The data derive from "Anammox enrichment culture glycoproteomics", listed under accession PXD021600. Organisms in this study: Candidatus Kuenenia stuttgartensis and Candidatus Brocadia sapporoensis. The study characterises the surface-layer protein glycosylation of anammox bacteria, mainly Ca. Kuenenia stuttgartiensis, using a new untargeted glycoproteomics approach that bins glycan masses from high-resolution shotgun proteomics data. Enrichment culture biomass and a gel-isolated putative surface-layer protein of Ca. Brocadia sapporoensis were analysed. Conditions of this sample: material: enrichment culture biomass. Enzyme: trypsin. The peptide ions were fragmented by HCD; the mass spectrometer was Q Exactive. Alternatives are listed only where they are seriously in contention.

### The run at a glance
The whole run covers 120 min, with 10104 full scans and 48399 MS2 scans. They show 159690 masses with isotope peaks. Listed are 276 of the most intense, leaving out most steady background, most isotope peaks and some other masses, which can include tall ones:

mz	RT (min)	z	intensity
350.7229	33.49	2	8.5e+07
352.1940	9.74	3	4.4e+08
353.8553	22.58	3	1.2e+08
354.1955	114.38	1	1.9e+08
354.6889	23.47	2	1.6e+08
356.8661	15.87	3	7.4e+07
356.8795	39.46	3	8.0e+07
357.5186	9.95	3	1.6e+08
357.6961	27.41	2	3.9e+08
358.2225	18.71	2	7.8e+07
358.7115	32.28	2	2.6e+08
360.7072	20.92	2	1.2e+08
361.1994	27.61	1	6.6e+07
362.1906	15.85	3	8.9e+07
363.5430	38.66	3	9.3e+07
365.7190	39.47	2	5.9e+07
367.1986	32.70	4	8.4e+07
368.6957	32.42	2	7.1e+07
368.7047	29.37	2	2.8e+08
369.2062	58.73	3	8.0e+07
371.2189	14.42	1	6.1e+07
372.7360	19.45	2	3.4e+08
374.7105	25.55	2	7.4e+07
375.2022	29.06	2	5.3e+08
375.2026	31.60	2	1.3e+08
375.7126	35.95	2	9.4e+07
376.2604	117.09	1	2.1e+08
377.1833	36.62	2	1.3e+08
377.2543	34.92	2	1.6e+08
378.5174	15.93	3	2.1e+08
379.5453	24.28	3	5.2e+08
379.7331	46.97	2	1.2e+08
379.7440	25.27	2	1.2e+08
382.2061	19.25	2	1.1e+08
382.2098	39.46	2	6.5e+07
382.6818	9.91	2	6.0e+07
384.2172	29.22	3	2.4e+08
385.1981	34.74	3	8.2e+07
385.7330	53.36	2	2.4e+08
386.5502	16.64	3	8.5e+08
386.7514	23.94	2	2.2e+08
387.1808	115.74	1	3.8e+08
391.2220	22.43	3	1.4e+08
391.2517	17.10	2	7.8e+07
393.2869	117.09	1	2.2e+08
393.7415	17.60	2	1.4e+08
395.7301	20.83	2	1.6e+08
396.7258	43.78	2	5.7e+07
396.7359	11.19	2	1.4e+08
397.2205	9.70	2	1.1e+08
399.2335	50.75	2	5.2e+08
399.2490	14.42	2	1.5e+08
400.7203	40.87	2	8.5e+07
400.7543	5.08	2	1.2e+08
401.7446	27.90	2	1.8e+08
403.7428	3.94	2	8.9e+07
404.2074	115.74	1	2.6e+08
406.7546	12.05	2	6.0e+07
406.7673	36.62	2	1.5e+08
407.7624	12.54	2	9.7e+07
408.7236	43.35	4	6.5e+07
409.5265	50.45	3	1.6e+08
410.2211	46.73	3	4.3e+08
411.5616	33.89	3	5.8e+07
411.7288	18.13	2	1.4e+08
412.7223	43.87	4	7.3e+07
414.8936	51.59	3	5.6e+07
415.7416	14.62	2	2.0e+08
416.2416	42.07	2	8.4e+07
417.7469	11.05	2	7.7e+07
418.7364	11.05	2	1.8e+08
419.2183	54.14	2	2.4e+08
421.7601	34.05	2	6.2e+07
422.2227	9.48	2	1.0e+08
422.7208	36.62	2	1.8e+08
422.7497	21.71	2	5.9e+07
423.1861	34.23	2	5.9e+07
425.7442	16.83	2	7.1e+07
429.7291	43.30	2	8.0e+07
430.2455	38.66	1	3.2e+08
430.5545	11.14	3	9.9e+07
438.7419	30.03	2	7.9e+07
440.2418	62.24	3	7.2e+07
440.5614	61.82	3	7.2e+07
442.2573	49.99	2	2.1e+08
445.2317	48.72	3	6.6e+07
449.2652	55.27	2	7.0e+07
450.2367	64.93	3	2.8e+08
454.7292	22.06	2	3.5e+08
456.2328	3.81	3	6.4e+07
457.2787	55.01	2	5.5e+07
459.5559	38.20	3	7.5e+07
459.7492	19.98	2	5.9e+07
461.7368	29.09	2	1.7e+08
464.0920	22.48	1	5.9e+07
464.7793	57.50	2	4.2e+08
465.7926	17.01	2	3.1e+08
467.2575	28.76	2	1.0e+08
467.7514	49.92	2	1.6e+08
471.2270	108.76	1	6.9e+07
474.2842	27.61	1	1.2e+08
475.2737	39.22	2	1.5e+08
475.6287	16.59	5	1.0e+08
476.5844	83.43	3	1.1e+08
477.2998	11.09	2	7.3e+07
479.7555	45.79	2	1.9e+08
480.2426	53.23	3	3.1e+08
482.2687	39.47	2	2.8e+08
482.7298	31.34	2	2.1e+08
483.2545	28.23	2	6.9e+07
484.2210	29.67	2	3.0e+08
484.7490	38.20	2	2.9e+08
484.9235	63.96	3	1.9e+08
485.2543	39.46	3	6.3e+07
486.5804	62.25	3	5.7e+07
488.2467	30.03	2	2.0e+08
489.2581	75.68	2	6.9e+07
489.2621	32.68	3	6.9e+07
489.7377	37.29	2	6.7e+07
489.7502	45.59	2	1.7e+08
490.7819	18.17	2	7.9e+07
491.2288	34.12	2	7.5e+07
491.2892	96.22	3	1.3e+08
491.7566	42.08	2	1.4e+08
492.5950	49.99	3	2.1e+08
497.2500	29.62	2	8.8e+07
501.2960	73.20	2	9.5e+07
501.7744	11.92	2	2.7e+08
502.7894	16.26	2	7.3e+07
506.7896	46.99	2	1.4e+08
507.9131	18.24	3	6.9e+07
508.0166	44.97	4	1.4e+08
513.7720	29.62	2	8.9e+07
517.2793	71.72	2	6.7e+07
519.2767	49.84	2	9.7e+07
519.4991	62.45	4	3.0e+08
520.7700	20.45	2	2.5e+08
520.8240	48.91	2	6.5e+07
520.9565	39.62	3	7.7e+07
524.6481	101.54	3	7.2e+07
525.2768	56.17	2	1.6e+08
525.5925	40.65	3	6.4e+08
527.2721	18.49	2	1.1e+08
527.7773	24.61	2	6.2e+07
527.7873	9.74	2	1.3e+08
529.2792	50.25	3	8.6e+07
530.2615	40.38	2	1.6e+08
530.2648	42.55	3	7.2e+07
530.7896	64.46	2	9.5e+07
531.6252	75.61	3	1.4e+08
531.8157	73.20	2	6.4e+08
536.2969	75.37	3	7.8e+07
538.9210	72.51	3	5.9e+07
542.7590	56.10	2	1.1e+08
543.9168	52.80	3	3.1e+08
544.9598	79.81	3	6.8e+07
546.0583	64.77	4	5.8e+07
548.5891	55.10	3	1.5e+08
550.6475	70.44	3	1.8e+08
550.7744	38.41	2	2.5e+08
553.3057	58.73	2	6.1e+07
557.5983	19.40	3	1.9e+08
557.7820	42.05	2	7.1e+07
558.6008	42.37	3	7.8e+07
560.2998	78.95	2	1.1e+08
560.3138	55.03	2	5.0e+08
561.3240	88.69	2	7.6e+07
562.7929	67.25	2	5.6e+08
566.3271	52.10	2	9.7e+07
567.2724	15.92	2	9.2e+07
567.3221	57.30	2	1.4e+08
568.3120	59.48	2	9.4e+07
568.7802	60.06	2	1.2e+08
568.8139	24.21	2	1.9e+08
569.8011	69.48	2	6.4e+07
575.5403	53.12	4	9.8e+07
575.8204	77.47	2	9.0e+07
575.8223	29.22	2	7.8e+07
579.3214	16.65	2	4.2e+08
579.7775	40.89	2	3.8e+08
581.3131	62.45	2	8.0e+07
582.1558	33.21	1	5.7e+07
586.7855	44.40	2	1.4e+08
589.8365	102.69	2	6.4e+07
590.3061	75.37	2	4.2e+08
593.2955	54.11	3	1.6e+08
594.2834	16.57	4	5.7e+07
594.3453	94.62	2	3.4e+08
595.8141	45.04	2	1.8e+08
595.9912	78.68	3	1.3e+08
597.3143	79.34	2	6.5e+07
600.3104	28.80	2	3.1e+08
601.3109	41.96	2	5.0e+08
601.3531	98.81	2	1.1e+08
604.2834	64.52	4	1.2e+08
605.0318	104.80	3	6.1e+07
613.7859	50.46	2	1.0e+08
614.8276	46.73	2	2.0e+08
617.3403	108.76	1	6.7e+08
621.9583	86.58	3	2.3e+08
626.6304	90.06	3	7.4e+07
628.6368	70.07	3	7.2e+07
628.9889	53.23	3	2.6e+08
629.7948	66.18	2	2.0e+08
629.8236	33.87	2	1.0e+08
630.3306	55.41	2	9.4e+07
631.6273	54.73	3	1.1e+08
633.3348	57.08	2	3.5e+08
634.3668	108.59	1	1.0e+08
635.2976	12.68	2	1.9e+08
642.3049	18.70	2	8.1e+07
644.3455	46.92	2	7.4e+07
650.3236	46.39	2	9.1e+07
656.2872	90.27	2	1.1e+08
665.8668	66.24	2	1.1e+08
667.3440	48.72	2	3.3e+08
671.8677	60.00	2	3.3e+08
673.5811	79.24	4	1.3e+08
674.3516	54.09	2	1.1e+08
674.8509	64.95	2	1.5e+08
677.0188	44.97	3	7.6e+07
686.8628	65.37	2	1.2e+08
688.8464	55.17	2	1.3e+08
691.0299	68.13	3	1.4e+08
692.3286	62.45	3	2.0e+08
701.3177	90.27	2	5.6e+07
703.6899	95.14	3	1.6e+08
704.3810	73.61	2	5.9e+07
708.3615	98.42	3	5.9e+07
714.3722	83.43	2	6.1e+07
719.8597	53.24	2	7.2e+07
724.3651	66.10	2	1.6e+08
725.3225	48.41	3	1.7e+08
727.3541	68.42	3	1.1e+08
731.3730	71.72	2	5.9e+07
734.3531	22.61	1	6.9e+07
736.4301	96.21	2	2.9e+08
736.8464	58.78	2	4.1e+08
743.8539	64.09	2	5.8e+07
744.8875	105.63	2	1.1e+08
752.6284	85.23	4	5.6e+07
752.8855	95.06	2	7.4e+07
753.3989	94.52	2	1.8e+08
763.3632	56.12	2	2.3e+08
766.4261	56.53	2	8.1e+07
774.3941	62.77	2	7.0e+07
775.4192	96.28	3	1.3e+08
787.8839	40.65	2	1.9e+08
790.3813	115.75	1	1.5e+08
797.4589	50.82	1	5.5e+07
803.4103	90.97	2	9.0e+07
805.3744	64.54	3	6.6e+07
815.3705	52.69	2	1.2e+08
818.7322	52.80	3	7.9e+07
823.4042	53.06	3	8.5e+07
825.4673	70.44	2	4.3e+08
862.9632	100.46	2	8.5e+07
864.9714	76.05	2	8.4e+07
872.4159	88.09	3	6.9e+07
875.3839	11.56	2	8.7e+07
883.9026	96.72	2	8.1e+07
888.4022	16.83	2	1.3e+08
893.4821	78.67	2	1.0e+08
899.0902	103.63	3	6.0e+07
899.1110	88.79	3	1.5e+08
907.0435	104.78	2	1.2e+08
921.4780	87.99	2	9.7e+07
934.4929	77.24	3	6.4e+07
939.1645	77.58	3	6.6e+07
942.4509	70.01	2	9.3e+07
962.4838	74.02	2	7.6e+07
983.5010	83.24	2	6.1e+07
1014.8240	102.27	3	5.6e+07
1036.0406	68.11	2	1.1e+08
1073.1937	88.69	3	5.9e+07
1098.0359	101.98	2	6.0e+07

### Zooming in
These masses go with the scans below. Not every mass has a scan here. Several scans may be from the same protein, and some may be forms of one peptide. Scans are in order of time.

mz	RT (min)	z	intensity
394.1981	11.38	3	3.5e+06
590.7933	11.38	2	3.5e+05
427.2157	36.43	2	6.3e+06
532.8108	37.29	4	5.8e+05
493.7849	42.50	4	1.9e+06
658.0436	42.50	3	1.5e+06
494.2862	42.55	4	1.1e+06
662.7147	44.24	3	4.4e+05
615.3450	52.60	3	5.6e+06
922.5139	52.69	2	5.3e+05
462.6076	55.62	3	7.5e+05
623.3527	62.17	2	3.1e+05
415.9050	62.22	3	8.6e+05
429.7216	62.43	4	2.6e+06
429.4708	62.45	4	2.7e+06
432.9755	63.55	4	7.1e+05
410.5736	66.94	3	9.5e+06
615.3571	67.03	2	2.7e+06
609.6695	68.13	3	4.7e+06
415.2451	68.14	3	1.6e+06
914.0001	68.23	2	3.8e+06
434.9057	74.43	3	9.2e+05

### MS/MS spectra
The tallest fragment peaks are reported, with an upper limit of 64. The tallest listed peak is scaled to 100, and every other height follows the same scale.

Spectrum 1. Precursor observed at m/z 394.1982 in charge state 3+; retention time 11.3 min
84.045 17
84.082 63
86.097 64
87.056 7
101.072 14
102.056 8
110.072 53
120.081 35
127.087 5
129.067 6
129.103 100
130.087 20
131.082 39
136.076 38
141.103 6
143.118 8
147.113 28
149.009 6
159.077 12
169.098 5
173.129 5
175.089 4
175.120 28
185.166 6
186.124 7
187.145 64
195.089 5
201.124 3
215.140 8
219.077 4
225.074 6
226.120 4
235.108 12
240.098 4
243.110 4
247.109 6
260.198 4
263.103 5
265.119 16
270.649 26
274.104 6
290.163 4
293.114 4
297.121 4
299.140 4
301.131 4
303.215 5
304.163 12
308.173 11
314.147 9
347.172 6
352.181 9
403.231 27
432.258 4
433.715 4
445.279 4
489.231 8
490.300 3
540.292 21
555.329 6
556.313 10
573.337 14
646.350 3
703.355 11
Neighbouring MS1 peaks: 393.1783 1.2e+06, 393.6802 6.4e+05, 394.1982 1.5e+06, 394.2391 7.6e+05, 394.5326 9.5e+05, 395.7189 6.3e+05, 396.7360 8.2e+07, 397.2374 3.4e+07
Interpretation: GKEYYHVER
Chance of being right: 99%
From: a variant or close relative of Small heat shock protein C2 (hspC, Q1Q416, Kuenenia stuttgartiensis)
Peak identities: 84.08: imm K-NH3, 110.07: imm H, 136.08: imm Y, 175.12: y1, 403.23: y3, 270.65: y4++, 540.29: y4, 84.05: imm E-H2O, 304.16: y2, 703.36: y5, 352.18: y5++, 489.23: y7-H2O++, 102.06: imm E, 186.12: b2, 169.10: b2-NH3, 433.72: y6++

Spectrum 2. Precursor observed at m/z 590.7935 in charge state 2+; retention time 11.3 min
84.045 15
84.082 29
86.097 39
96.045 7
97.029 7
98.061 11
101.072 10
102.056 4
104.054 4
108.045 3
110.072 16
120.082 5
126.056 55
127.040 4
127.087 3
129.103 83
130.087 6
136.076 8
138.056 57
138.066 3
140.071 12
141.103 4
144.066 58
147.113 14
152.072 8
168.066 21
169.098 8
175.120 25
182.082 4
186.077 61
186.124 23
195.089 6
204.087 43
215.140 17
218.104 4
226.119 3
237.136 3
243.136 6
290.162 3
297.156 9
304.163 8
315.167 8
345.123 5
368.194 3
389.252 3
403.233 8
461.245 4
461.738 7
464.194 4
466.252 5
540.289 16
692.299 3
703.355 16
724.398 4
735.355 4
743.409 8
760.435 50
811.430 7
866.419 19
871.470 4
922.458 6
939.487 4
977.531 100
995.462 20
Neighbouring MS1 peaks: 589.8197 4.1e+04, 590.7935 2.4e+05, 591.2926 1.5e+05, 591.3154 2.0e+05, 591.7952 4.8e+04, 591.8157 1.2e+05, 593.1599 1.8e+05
The same neutral mass as scan 1, at another charge and at about the same time. The peaks in common include scan 1's b2, y1, y2, y3, y4 and y5.
Interpretation: GKEYYHVER
Chance of being right: 99%
From: a variant or close relative of Small heat shock protein C2 (hspC, Q1Q416, Kuenenia stuttgartiensis)
Peak identities: 84.08: imm K-NH3, 175.12: y1, 186.12: b2, 995.46: y7, 866.42: y6, 110.07: imm H, 540.29: y4, 703.36: y5, 84.05: imm E-H2O, 297.16: b3-H2O, 315.17: b3, 403.23: y3, 169.10: b2-NH3, 136.08: imm Y, 304.16: y2, 102.06: imm E
Further peaks fit a co-eluting peptide: IEQSSFTNKK, 2+, precursor 591.31. Ions: 147.11: y1, 243.14: b2, 389.25: y3, 724.40: y6, 811.43: y7, 939.49: y8

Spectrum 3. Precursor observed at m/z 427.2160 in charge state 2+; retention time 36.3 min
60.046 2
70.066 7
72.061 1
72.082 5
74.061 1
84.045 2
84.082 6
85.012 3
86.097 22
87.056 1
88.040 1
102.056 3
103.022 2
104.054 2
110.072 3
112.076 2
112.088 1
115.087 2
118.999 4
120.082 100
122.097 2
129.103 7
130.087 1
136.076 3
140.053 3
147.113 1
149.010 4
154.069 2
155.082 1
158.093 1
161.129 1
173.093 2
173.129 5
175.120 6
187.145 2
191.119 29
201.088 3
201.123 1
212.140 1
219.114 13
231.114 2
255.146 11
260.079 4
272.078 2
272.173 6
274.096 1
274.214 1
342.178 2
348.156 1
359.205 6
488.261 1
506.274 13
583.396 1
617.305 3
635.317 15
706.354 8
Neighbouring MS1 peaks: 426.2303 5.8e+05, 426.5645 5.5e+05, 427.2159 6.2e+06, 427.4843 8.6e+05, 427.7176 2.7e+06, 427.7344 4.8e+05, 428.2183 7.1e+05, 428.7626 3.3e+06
Interpretation: FAEFSPR
Chance of being right: 99%
From: a variant or close relative of Small heat shock protein C2 (hspC, Q1Q416, Kuenenia stuttgartiensis)
Peak identities: 120.08: imm F, 191.12: a2, 635.32: y5, 506.27: y4, 219.11: b2, 255.15: y2-NH3, 706.35: y6, 70.07: imm P, 359.21: y3, 272.17: y2, 175.12: y1, 102.06: imm E, 201.09: AE internal, 617.31: y5-H2O, 342.18: y3-NH3, 173.09: AE-CO internal, 84.05: imm E-H2O, 60.05: imm S, 158.09: y1-NH3, 112.09: imm R-NH3, 488.26: y4-H2O, 348.16: b3

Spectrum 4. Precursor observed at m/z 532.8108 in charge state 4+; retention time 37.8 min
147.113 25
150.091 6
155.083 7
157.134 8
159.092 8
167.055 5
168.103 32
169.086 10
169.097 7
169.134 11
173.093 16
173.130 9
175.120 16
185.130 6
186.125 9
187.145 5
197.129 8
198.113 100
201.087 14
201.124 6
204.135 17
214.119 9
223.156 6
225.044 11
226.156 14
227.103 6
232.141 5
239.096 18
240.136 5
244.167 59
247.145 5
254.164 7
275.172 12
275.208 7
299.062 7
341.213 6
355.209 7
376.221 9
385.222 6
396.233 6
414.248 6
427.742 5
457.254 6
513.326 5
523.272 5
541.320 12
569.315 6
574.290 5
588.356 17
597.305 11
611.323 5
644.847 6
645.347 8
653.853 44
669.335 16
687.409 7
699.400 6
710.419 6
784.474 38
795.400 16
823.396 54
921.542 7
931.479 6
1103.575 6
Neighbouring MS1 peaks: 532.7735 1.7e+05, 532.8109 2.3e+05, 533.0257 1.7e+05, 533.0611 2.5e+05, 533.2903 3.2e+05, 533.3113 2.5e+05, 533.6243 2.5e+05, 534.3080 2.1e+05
Interpretation: RKQQPALSGLQHPVATLQR
Chance of being right: 90%
From: Small heat shock protein C2 (hspC, Q1Q416, Kuenenia stuttgartiensis)
Peak identities: 653.85: y12++, 784.47: y7, 588.36: y5, 175.12: y1, 541.32: b4, 645.35: y12-NH3++, 687.41: y6, 921.54: y8, 355.21: b6++, 644.85: y12-H2O++, 396.23: b3-NH3, 385.22: KQQ internal, 710.42: y13++, 513.33: a4

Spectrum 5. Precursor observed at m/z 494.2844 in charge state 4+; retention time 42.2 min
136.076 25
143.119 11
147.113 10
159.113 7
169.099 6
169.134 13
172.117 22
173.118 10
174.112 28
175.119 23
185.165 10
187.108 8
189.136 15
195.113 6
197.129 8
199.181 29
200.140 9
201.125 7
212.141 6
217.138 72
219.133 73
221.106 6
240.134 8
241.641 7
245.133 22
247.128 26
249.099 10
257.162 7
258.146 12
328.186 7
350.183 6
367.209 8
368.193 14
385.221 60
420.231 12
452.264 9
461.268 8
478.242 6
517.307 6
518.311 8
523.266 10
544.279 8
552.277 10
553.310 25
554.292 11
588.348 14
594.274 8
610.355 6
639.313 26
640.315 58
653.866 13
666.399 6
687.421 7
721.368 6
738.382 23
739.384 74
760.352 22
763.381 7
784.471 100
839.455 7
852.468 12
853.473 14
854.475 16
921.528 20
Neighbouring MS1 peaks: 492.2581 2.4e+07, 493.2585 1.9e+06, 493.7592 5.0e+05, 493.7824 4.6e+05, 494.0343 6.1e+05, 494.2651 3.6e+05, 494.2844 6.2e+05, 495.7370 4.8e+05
Interpretation: KQQPALSGLQHPVATLQR selected as M+2
Chance of being right: 99%
From: Small heat shock protein C2 (hspC, Q1Q416, Kuenenia stuttgartiensis)
Peak identities: 784.47: y7, 385.22: b3, 553.31: b5, 175.12: y1, 921.53: y8, 588.35: y5, 368.19: b3-NH3, 653.87: y12++, 258.15: LSG internal, 452.26: y8-H2O++, 240.13: b2-NH3, 461.27: y8++, 367.21: b3-H2O, 518.31: y4 isotope, 241.64: b4++, 257.16: b2, 687.42: y6, 610.36: y11++, 666.40: b6, 517.31: y4

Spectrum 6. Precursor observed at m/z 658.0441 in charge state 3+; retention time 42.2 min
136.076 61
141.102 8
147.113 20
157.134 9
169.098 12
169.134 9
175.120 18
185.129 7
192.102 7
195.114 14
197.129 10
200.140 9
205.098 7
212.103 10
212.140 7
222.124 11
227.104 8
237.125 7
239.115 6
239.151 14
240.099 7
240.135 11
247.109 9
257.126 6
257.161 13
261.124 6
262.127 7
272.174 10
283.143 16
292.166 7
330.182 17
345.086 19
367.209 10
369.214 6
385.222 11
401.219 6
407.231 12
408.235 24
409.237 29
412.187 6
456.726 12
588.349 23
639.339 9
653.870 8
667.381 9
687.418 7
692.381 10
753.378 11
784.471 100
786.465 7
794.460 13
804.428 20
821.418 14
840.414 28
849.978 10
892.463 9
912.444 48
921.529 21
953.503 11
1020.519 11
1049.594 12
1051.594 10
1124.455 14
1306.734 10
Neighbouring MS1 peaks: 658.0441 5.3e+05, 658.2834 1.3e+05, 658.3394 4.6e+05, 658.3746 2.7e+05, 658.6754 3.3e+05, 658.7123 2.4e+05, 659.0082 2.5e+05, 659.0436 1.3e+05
Compared with scan 4, the neutral mass is about 156.10 Da lighter. Shared peaks include scan 4's y1, y5, y6, y7 and y8. Shifted by that mass: scan 4's b4 to 385.22 (b3 here).
Interpretation: KQQPALSGLQHPVATLQR
Chance of being right: 99%
From: Small heat shock protein C2 (hspC, Q1Q416, Kuenenia stuttgartiensis)
Peak identities: 784.47: y7, 588.35: y5, 921.53: y8, 175.12: y1, 239.15: b2-H2O, 257.16: b2, 794.46: y15++, 1049.59: y9, 240.14: b2-NH3, 385.22: b3, 367.21: b3-H2O, 849.98: y16-NH3++, 1306.73: y12, 1051.59: b10, 653.87: y12++, 687.42: y6, 369.21: PALS internal

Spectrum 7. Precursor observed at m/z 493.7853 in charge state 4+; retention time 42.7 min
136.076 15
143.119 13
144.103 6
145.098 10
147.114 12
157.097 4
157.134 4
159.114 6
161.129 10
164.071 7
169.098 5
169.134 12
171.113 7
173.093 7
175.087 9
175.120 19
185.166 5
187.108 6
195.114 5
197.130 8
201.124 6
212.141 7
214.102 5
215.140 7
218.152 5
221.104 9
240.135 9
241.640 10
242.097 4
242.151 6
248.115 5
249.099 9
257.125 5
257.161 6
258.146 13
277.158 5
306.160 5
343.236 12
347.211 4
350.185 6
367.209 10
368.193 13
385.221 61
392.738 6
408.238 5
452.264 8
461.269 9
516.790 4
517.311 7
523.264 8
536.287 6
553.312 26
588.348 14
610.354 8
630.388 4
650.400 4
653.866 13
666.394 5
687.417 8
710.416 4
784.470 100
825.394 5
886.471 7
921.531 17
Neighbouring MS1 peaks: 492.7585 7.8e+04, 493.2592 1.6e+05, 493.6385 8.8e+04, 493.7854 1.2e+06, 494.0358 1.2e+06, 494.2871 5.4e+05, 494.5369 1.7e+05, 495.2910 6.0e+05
Same neutral mass as scan 6, in a different charge state and at about the same time. Shared peaks include that scan's b2, b3, y1, y5, y6, y7, y8 and y12++.
Interpretation: KQQPALSGLQHPVATLQR
Chance of being right: 99%
From: Small heat shock protein C2 (hspC, Q1Q416, Kuenenia stuttgartiensis)
Peak identities: 784.47: y7, 385.22: b3, 553.31: b5, 175.12: y1, 921.53: y8, 588.35: y5, 653.87: y12++, 143.12: GL-CO internal, 258.15: LSG internal, 368.19: b3-NH3, 169.13: PV-CO internal, 241.64: b4++, 145.10: AT-CO internal, 367.21: b3-H2O, 461.27: y8++, 240.14: b2-NH3, 197.13: PV internal, 610.35: y11++, 687.42: y6, 452.26: y8-H2O++, 173.09: AT internal, 517.31: y4, 171.11: GL internal, 215.14: TL internal, 536.29: b5-NH3, 242.15: LQ internal, 257.16: b2, 392.74: y7++, 201.12: LS internal, 277.16: b5++, 257.13: QQ internal, 169.10: PA internal, 666.39: b6, 516.79: y9-NH3++, 710.42: y13++

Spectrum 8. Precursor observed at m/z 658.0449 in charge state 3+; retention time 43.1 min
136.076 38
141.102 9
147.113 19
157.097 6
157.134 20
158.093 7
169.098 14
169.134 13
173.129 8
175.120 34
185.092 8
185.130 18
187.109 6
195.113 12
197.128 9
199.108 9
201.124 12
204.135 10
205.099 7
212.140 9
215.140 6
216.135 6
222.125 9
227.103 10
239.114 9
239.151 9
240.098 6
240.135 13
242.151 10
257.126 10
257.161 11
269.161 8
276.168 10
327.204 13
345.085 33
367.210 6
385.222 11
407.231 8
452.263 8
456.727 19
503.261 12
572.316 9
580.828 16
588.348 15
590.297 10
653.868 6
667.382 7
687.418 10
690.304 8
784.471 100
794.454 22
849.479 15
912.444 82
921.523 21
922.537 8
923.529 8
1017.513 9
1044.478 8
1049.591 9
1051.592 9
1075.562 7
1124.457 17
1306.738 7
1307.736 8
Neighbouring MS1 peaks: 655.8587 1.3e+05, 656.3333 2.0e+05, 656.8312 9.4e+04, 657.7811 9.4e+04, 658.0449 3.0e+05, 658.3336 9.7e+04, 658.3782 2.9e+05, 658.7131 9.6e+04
Same neutral mass as scan 7, in a different charge state and at about the same time. The peaks in common include scan 7's b2, b3, y1, y5, y6, y7, y8 and y12++.
Interpretation: KQQPALSGLQHPVATLQR
Chance of being right: 99%
From: Small heat shock protein C2 (hspC, Q1Q416, Kuenenia stuttgartiensis)
Peak identities: 784.47: y7, 175.12: y1, 794.45: y15++, 921.52: y8, 588.35: y5, 849.48: y16-H2O++, 240.14: b2-NH3, 385.22: b3, 257.16: b2, 687.42: y6, 239.15: b2-H2O, 1049.59: y9, 1051.59: b10, 452.26: y8-H2O++, 923.53: b9, 1307.74: y12 isotope, 1306.74: y12, 158.09: y1-NH3, 367.21: b3-H2O, 653.87: y12++

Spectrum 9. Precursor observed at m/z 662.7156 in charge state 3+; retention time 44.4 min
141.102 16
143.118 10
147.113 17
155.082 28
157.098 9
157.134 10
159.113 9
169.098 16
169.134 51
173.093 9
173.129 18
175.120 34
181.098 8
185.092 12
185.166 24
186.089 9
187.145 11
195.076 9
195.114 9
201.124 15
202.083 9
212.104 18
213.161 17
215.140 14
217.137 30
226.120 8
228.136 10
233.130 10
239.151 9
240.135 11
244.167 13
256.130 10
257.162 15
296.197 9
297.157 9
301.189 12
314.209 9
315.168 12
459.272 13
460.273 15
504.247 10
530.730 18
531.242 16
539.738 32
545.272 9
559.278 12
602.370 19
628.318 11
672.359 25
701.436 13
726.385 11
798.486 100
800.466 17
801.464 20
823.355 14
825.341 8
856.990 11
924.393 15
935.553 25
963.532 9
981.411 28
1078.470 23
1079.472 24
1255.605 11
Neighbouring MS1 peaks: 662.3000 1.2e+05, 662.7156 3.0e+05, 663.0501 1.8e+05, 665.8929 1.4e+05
Interpretation: no confident match

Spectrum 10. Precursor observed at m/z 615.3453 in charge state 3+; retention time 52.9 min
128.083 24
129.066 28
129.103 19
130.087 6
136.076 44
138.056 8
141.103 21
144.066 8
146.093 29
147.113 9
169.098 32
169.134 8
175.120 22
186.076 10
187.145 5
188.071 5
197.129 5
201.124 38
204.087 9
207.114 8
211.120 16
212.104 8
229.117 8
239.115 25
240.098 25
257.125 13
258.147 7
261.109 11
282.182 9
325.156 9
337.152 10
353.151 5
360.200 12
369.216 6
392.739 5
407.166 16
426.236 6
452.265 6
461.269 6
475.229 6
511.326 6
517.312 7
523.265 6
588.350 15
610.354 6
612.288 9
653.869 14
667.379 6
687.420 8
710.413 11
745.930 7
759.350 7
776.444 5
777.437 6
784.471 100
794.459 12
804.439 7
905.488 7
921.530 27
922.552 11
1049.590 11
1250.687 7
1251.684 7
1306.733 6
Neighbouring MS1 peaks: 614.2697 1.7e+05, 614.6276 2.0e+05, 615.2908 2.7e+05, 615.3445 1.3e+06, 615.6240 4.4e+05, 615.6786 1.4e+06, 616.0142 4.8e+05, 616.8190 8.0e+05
Relative to scan 6, this peptide measures about 128.10 Da lighter. Recurring here: scan 6's y5, y6, y7, y8, y9, y12, y12++ and y15++. Moved by the same mass: scan 6's b3 to 257.13 (b2 here).
Interpretation: QQPALSGLQHPVATLQR
Chance of being right: 99%
From: Small heat shock protein C2 (hspC, Q1Q416, Kuenenia stuttgartiensis)
Peak identities: 784.47: y7, 201.12: LS internal, 169.10: PA internal, 921.53: y8, 239.12: b2-H2O, 240.10: b2-NH3, 175.12: y1, 141.10: PA-CO internal, 588.35: y5, 653.87: y12++, 257.13: b2, 794.46: y15++, 1049.59: y9, 710.41: y13++, 337.15: b3-NH3, 282.18: PAL internal, 687.42: y6, 169.13: PV-CO internal, 905.49: b9-H2O, 258.15: LSG internal, 745.93: y14++, 517.31: y4, 1306.73: y12, 426.24: PALSG internal, 610.35: y11++, 461.27: y8++, 369.22: PALS internal, 452.27: y8-H2O++, 777.44: b8-H2O, 392.74: y7++, 197.13: PV internal

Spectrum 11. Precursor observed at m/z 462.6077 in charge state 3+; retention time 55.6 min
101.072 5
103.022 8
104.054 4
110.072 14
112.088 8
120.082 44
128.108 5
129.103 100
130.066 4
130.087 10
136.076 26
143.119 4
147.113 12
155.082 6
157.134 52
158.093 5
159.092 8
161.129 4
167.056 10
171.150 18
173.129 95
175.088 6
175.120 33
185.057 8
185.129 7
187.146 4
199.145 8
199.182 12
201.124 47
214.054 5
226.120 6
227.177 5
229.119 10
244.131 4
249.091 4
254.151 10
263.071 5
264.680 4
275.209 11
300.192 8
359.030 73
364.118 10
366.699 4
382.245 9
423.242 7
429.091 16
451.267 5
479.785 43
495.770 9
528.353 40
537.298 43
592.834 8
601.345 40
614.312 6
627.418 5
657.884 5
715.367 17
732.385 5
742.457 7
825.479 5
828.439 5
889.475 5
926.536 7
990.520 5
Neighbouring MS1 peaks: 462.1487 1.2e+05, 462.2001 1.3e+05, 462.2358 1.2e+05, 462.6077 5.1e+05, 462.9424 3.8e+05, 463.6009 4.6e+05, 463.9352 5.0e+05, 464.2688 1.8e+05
Interpretation: ALKDLITWNRR
Chance of being right: 99%
From: Small heat shock protein C2 (hspC, Q1Q416, Kuenenia stuttgartiensis)
Peak identities: 157.13: a2, 479.79: y7++, 537.30: y8++, 601.35: y9++, 175.12: y1, 715.37: y5-NH3, 112.09: imm R-NH3, 159.09: imm W, 592.83: y9-NH3++, 185.13: b2, 423.24: y6++, 614.31: y4-NH3, 657.88: y10++, 158.09: y1-NH3, 732.39: y5, 366.70: y5++

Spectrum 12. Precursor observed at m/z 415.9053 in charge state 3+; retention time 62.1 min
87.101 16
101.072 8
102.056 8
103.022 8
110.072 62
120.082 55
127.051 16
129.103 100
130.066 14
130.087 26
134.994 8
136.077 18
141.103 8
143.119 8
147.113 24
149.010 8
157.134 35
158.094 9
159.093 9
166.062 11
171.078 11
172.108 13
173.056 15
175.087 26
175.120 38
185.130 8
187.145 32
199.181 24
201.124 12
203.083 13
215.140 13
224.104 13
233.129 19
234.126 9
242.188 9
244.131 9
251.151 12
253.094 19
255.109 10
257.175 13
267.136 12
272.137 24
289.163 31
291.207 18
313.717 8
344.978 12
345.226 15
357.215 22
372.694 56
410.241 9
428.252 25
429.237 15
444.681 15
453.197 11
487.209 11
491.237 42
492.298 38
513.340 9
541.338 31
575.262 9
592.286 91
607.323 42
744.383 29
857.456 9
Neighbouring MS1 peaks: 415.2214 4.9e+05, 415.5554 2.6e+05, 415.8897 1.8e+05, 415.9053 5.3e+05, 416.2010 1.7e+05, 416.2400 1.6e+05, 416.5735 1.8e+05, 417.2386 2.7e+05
Against scan 11, the neutral mass is about 140.11 Da lighter. Shared peaks include that scan's b2 and y1. Moved by the same mass: scan 11's y5 to 592.29 (y4 here).
Interpretation: ALKDLITW(+15.99)NR
Chance of being right: 90%
From: Small heat shock protein C2 (hspC, Q1Q416, Kuenenia stuttgartiensis)
Peak identities: 592.29: y4, 491.24: y3, 175.12: y1, 157.13: a2, 541.34: b5, 289.16: y2, 428.25: b4, 272.14: y2-NH3, 357.22: LKD internal, 513.34: a5, 159.09: imm W, 158.09: y1-NH3, 410.24: b4-H2O, 575.26: y4-NH3, 185.13: b2

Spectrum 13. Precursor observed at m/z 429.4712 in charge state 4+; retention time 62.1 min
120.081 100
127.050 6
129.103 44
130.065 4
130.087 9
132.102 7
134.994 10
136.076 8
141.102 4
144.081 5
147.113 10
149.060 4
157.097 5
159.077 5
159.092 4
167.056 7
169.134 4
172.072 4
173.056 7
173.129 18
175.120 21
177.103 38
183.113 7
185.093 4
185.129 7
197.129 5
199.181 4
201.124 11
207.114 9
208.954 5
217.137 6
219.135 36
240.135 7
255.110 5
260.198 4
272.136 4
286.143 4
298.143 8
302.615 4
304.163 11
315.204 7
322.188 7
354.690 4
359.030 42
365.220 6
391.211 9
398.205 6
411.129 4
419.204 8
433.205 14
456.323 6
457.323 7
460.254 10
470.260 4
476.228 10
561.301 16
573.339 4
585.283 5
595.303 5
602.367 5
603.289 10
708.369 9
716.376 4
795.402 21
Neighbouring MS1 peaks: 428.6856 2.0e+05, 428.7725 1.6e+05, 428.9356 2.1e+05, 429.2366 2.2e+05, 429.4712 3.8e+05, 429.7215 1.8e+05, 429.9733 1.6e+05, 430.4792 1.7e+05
Interpretation: GFDRFPSISFKEER
Chance of being right: 99%
From: a variant or close relative of Small heat shock protein C2 (hspC, Q1Q416, Kuenenia stuttgartiensis)
Peak identities: 120.08: imm F, 177.10: a2, 795.40: y6, 175.12: y1, 561.30: y4, 433.21: y3, 304.16: y2, 476.23: b4, 708.37: y5, 419.20: FDR internal, 398.21: y6++, 354.69: y5++

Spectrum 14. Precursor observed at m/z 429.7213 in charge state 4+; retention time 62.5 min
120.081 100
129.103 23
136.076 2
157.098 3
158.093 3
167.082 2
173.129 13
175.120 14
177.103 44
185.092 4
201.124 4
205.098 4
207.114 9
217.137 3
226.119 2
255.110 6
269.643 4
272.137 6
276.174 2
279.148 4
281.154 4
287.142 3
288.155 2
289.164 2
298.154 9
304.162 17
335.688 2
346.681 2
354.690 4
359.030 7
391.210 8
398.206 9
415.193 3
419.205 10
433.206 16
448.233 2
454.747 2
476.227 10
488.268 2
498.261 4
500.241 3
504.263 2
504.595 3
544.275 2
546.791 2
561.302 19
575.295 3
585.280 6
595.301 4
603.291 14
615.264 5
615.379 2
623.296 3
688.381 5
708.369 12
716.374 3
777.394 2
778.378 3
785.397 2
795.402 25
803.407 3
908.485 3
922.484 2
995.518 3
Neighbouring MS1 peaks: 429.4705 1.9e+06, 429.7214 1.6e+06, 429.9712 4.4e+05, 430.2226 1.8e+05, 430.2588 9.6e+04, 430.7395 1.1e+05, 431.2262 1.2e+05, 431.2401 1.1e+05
Interpretation: GFDRFPSISFKEER selected as M+1
Chance of being right: 99%
From: a variant or close relative of Small heat shock protein C2 (hspC, Q1Q416, Kuenenia stuttgartiensis)
Peak identities: 120.08: imm F, 177.10: a2, 795.40: y6, 561.30: y4, 304.16: y2, 433.21: y3, 175.12: y1, 173.13: SI-CO internal, 708.37: y5, 476.23: b4, 419.21: FDR internal, 398.21: y6++, 272.14: DR internal, 498.26: y8++, 205.10: b2, 595.30: a5, 354.69: y5++, 185.09: PS internal, 201.12: SI internal, 281.15: y4++, 623.30: b5, 504.60: y12+++ isotope, 995.52: y8, 157.10: PS-CO internal, 415.19: y3-H2O, 778.38: y6-NH3, 158.09: y1-NH3, 908.49: y7, 276.17: FK internal, 167.08: PS-H2O internal, 504.26: y12+++, 777.39: y6-H2O, 454.75: y7++, 546.79: y9++, 448.23: a4, 544.28: y4-NH3, 288.16: SIS internal

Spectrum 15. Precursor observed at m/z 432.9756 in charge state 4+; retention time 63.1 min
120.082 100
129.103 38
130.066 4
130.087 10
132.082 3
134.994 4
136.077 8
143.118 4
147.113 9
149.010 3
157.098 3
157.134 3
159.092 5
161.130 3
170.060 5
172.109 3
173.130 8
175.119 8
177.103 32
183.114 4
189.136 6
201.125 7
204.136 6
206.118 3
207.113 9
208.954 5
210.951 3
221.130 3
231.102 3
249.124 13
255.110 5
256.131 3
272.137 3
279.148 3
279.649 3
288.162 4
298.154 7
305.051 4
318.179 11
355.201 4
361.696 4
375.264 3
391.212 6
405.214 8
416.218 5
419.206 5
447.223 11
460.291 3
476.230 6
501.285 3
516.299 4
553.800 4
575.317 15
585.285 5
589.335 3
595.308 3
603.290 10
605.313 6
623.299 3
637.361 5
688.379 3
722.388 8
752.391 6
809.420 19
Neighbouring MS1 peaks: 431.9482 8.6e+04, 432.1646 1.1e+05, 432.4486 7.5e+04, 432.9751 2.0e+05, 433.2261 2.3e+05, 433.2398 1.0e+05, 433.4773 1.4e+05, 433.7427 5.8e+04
Interpretation: GFDRFPSISFKEER(+14.02)
Chance of being right: 50%
Not ruled out: GFDRFPSISFKEE(+14.02)R, 40%
From: a variant or close relative of Small heat shock protein C2 (hspC, Q1Q416, Kuenenia stuttgartiensis)
Peak identities, taking the likeliest candidate: 120.08: imm F, 177.10: a2, 809.42: y6, 575.32: y4, 447.22: y3, 318.18: y2, 173.13: SI-CO internal, 722.39: y5, 405.21: y6++, 201.13: SI internal, 189.14: y1, 476.23: b4, 419.21: FDR internal, 361.70: y5++, 288.16: y4++, 183.11: SI-H2O internal, 553.80: y9++, 279.65: y4-NH3++, 623.30: b5, 272.14: DR internal, 172.11: y1-NH3

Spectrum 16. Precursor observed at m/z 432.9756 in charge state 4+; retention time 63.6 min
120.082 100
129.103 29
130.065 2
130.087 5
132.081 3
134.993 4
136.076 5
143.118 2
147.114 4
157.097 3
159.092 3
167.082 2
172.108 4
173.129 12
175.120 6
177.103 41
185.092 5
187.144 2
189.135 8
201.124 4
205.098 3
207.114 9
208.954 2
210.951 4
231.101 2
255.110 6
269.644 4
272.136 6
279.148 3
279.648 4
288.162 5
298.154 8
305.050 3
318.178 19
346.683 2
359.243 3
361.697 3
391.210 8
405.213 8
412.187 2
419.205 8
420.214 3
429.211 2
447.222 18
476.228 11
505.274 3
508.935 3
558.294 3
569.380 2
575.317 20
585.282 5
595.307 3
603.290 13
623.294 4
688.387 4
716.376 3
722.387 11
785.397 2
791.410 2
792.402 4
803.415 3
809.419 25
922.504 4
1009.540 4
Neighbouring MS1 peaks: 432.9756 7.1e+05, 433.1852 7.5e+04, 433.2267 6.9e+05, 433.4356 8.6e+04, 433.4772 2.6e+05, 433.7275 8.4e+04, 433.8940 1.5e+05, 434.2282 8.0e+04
Interpretation: GFDRFPSISFKEE(+14.02)R
Chance of being right: 45%
Not ruled out: GFDRFPSISFKEER(+14.02), 40%
From: a variant or close relative of Small heat shock protein C2 (hspC, Q1Q416, Kuenenia stuttgartiensis)
Peak identities, taking the likeliest candidate: 120.08: imm F, 177.10: a2, 809.42: y6, 575.32: y4, 318.18: y2, 447.22: y3, 173.13: SI-CO internal, 476.23: b4, 722.39: y5, 405.21: y6++, 419.21: FDR internal, 175.12: y1, 272.14: DR internal, 185.09: PS internal, 288.16: y4++, 922.50: y7, 279.65: y4-NH3++, 1009.54: y8, 623.29: b5, 201.12: SI internal, 157.10: PS-CO internal, 361.70: y5++, 505.27: y8++, 508.94: y12+++, 205.10: b2, 558.29: y4-NH3, 167.08: PS-H2O internal, 791.41: y6-H2O, 429.21: y3-H2O

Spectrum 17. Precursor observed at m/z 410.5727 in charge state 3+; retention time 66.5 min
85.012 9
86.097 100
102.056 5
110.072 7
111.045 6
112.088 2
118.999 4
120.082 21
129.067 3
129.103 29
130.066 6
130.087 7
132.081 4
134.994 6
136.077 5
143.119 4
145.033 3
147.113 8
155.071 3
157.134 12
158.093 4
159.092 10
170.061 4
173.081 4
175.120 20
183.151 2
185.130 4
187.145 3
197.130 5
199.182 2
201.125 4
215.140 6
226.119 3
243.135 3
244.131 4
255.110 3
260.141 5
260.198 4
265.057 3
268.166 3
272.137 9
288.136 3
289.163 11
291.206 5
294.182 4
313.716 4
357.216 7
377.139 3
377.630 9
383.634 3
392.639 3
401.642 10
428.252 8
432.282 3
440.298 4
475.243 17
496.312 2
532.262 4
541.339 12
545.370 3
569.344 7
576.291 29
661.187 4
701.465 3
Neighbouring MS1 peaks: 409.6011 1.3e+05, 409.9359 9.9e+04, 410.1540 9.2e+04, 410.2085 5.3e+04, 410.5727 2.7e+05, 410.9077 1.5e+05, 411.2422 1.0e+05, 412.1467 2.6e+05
Against scan 12, the neutral mass is about 16.00 Da lighter. Shared peaks include that scan's b2, b4, b5, y1 and y2. Shifted by that mass: scan 12's y3 to 475.24, y4 to 576.29.
Interpretation: ALKDLITWNR
Chance of being right: 99%
From: Small heat shock protein C2 (hspC, Q1Q416, Kuenenia stuttgartiensis)
Peak identities: 86.10: imm L/I, 576.29: y4, 175.12: y1, 475.24: y3, 157.13: a2, 541.34: b5, 289.16: y2, 159.09: imm W, 272.14: y2-NH3, 428.25: b4, 357.22: LKD internal, 215.14: IT internal, 197.13: IT-H2O internal, 260.14: TW-CO internal, 158.09: y1-NH3, 244.13: KD internal, 185.13: b2, 187.15: IT-CO internal, 288.14: TW internal, 112.09: imm R-NH3

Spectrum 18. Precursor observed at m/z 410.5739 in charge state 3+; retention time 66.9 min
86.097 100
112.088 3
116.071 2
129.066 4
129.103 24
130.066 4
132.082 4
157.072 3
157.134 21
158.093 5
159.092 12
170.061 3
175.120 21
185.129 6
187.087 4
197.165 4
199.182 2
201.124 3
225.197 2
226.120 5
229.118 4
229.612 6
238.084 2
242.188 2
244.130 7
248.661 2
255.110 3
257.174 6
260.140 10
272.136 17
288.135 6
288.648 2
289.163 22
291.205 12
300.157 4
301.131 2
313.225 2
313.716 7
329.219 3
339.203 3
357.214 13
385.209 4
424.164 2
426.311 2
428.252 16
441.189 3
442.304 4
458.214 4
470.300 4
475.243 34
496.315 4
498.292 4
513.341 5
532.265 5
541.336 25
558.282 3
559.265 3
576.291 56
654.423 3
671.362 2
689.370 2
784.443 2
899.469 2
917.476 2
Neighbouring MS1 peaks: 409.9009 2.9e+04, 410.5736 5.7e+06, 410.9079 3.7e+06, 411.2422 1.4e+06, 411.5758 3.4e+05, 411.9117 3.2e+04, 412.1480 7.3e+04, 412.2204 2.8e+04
Same precursor as scan 17 and at about the same time. The peaks in common include scan 17's b2, b4, b5, y1, y2, y3 and y4.
Interpretation: ALKDLITWNR
Chance of being right: 99%
From: Small heat shock protein C2 (hspC, Q1Q416, Kuenenia stuttgartiensis)
Peak identities: 86.10: imm L/I, 576.29: y4, 475.24: y3, 541.34: b5, 289.16: y2, 175.12: y1, 157.13: a2, 272.14: y2-NH3, 428.25: b4, 357.21: LKD internal, 159.09: imm W, 260.14: TW-CO internal, 244.13: KD internal, 229.61: y3-NH3++, 288.14: TW internal, 185.13: b2, 513.34: a5, 158.09: y1-NH3, 458.21: y3-NH3, 470.30: LKDL internal, 229.12: DL internal, 559.27: y4-NH3, 201.12: DL-CO internal, 654.42: b6, 112.09: imm R-NH3, 558.28: y4-H2O, 288.65: y4++, 313.23: b3, 242.19: LK internal, 784.44: y6-H2O, 899.47: y7-H2O, 671.36: y5-H2O, 689.37: y5, 301.13: WN internal

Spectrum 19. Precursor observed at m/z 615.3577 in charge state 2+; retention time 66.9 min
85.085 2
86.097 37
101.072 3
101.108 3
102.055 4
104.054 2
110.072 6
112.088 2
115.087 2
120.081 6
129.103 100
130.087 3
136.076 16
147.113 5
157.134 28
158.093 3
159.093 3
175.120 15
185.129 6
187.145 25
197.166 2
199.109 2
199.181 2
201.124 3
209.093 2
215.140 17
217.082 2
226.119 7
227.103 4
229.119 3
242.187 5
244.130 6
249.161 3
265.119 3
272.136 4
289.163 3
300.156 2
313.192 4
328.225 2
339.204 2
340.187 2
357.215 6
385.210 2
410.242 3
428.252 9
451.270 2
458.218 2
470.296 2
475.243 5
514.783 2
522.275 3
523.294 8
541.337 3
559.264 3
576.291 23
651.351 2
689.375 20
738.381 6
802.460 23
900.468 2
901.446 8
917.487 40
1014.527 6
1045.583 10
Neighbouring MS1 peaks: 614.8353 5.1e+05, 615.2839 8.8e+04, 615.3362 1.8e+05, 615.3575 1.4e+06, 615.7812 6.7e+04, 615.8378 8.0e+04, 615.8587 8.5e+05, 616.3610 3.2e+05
Same neutral mass as scan 18, at another charge and at about the same time. Shared peaks include that scan's b2, b4, b5, y1, y2, y3, y4 and y5.
Interpretation: ALKDLITWNR
Chance of being right: 99%
From: Small heat shock protein C2 (hspC, Q1Q416, Kuenenia stuttgartiensis)
Peak identities: 917.49: y7, 86.10: imm L/I, 157.13: a2, 187.15: IT-CO internal, 576.29: y4, 802.46: y6, 689.38: y5, 215.14: IT internal, 175.12: y1, 1045.58: y8, 428.25: b4, 523.29: y8++, 185.13: b2, 357.22: LKD internal, 244.13: KD internal, 475.24: y3, 242.19: LK internal, 272.14: y2-NH3, 289.16: y2, 101.11: imm K, 559.26: y4-NH3, 541.34: b5, 229.12: DL internal, 410.24: b4-H2O, 158.09: y1-NH3, 201.12: DL-CO internal, 159.09: imm W, 900.47: y7-NH3, 514.78: y8-NH3++, 458.22: y3-NH3, 328.23: LIT internal, 112.09: imm R-NH3, 470.30: LKDL internal

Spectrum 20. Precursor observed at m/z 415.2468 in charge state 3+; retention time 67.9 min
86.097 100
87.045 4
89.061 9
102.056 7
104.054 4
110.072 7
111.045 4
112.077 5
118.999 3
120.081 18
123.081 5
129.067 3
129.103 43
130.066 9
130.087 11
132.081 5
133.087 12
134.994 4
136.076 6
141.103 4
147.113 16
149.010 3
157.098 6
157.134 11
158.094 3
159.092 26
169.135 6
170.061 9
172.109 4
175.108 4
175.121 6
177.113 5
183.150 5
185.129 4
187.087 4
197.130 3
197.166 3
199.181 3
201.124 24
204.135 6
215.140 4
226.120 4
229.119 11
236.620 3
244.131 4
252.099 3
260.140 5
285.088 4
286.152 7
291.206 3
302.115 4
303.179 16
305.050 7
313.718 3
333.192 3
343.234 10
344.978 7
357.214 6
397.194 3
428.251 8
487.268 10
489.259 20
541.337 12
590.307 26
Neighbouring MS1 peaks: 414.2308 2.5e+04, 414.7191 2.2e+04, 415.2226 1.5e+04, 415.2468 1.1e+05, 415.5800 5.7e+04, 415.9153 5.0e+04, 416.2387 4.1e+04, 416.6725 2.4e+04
Compared with scan 19, the neutral mass is about 14.02 Da heavier. Shared peaks include scan 19's b2, b4 and b5. Shifted by that mass: that scan's y2 to 303.18, y3 to 489.26, y4 to 590.31.
Interpretation: ALKDLITWNR(+14.02)
Chance of being right: 70%
From: Small heat shock protein C2 (hspC, Q1Q416, Kuenenia stuttgartiensis), if the peptide is right
Peak identities: 86.10: imm L/I, 590.31: y4, 159.09: imm W, 489.26: y3, 303.18: y2, 541.34: b5, 157.13: a2, 428.25: b4, 286.15: y2-NH3, 357.21: LKD internal, 172.11: y1-NH3, 185.13: b2, 236.62: y3-NH3++

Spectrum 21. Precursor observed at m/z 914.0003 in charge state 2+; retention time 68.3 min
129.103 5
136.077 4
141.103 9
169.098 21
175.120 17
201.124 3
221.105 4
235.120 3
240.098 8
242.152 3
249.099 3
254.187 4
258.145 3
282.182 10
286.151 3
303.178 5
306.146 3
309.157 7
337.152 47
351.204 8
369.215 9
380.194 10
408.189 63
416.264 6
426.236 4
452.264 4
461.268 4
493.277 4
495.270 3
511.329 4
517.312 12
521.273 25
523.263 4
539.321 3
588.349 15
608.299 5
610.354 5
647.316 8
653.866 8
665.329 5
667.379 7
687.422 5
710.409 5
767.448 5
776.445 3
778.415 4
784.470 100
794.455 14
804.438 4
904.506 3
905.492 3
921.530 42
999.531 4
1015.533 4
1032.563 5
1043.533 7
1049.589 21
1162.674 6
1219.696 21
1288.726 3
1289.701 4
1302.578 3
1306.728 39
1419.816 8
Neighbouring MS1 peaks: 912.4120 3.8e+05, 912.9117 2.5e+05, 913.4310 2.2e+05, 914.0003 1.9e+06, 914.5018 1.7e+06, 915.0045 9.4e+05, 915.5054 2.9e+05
Compared with scan 10, the neutral mass is about 17.03 Da lighter. Shared peaks include scan 10's y8, y8++, y9, y11++, y12, y12++, y13++ and y15++. Shifted by that mass: scan 10's b2 to 240.10.
Interpretation: (-17.03)-QQPALSGLQHPVATLQR
Chance of being right: 99%
From: Small heat shock protein C2 (hspC, Q1Q416, Kuenenia stuttgartiensis)
Peak identities: 784.47: y7, 408.19: b4, 337.15: b3, 921.53: y8, 1306.73: y12, 521.27: b5, 169.10: PA internal, 1219.70: y11, 1049.59: y9, 175.12: y1, 588.35: y5, 794.46: y15++, 517.31: y4, 282.18: PAL internal, 380.19: a4, 369.22: PALS internal, 141.10: PA-CO internal, 647.32: b7-H2O, 653.87: y12++, 1419.82: y13, 240.10: b2, 309.16: a3, 1043.53: b10, 1162.67: y10, 416.26: y3, 1032.56: y9-NH3, 665.33: b7, 610.35: y11++, 303.18: y2, 767.45: y7-NH3, 710.41: y13++, 687.42: y6, 461.27: y8++, 426.24: PALSG internal, 1015.53: a10, 452.26: y8-H2O++, 1289.70: y12-NH3, 493.28: a5, 778.42: b8, 539.32: PALSGL internal, 905.49: precursor-NH3++, 201.12: LS internal, 258.15: LSG internal, 904.51: y8-NH3, 286.15: y2-NH3, 1288.73: y12-H2O, 235.12: HP internal, 242.15: LQ internal

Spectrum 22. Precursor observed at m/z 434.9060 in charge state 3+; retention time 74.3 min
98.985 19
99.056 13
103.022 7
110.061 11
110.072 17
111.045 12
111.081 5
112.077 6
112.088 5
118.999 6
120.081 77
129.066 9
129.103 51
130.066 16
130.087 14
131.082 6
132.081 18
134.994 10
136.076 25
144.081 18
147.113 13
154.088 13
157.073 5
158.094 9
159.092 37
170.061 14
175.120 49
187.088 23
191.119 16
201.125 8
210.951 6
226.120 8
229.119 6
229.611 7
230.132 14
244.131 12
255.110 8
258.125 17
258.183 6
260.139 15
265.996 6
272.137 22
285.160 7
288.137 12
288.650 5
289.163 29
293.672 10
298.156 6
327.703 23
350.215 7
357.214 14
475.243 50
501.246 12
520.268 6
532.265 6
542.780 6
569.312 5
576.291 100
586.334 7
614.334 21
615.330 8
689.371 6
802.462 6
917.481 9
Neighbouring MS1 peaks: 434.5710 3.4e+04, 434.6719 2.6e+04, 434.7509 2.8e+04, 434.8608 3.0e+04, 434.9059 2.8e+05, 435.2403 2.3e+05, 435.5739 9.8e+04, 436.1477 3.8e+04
Interpretation: AWKDLITWNR
Chance of being right: 99%
From: a variant or close relative of Small heat shock protein C2 (hspC, Q1Q416, Kuenenia stuttgartiensis)
Peak identities: 576.29: y4, 475.24: y3, 175.12: y1, 159.09: imm W, 289.16: y2, 272.14: y2-NH3, 614.33: b5, 258.13: b2, 230.13: a2, 357.21: KDL internal, 501.25: b4, 917.48: y7, 158.09: y1-NH3, 586.33: a5, 229.61: y3-NH3++, 802.46: y6, 689.37: y5, 288.65: y4++, 112.09: imm R-NH3

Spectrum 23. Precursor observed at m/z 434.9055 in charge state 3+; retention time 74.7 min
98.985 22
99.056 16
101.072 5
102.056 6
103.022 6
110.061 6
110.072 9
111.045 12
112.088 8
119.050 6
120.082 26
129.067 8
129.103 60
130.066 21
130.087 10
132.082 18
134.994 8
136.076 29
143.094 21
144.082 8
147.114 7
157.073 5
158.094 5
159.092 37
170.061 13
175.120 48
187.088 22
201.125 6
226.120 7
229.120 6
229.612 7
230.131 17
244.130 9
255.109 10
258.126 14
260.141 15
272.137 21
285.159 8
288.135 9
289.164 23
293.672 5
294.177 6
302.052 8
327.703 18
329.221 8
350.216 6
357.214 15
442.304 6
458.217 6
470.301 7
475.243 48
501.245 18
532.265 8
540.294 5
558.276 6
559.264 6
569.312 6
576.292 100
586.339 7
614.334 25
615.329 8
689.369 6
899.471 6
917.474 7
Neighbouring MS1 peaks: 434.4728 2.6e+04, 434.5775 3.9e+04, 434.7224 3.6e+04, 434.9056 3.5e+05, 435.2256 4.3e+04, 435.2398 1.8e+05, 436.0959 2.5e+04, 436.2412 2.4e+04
Same precursor as scan 22 and at about the same time. Recurring here: that scan's b4, b5, y1, y2, y3, y4, y5 and y7.
Interpretation: AWKDLITWNR
Chance of being right: 99%
From: a variant or close relative of Small heat shock protein C2 (hspC, Q1Q416, Kuenenia stuttgartiensis)
Peak identities: 576.29: y4, 175.12: y1, 475.24: y3, 159.09: imm W, 614.33: b5, 289.16: y2, 272.14: y2-NH3, 501.25: b4, 230.13: a2, 260.14: TW-CO internal, 357.21: KDL internal, 258.13: b2, 244.13: KD internal, 288.14: TW internal, 112.09: imm R-NH3, 917.47: y7, 229.61: y3-NH3++, 470.30: KDLI internal, 586.34: a5, 559.26: y4-NH3, 689.37: y5, 201.13: DL-CO internal, 899.47: y7-H2O, 558.28: y4-H2O, 458.22: y3-NH3, 229.12: DL internal, 158.09: y1-NH3

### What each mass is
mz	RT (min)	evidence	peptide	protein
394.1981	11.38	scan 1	GKEYYHVER	a variant or close relative of hspC
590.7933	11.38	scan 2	GKEYYHVER	a variant or close relative of hspC
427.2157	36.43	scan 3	FAEFSPR	a variant or close relative of hspC
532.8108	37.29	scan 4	RKQQPALSGLQHPVATLQR	hspC
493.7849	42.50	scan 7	KQQPALSGLQHPVATLQR	hspC
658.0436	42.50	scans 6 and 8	KQQPALSGLQHPVATLQR	hspC
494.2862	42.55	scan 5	KQQPALSGLQHPVATLQR selected as M+2	hspC
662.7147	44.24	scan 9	no label	-
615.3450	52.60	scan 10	QQPALSGLQHPVATLQR	hspC
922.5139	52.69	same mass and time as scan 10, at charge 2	QQPALSGLQHPVATLQR	hspC
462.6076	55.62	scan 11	ALKDLITWNRR	hspC
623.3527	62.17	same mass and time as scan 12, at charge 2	ALKDLITW(+15.99)NR	hspC
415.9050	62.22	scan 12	ALKDLITW(+15.99)NR	hspC
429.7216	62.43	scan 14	GFDRFPSISFKEER selected as M+1	a variant or close relative of hspC
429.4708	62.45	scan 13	GFDRFPSISFKEER	a variant or close relative of hspC
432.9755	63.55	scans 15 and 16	GFDRFPSISFKEER(+14.02) (site uncertain)	a variant or close relative of hspC
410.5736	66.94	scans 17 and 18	ALKDLITWNR	hspC
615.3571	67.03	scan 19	ALKDLITWNR	hspC
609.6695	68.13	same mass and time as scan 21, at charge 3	(-17.03)-QQPALSGLQHPVATLQR	hspC
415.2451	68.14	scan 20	ALKDLITWNR(+14.02) (uncertain)	hspC, if the peptide is right
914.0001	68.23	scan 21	(-17.03)-QQPALSGLQHPVATLQR	hspC
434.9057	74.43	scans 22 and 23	AWKDLITWNR	a variant or close relative of hspC

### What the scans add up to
- Scans 1, 2, 3, 4, 5, 6, 7, 8, 10, 11, 12, 13, 14, 15, 16, 17, 18, 19, 21, 22 and 23: 9 peptides of Small heat shock protein C2 (hspC, Q1Q416, Kuenenia stuttgartiensis) or of its close relatives. Scan 20 may belong here too.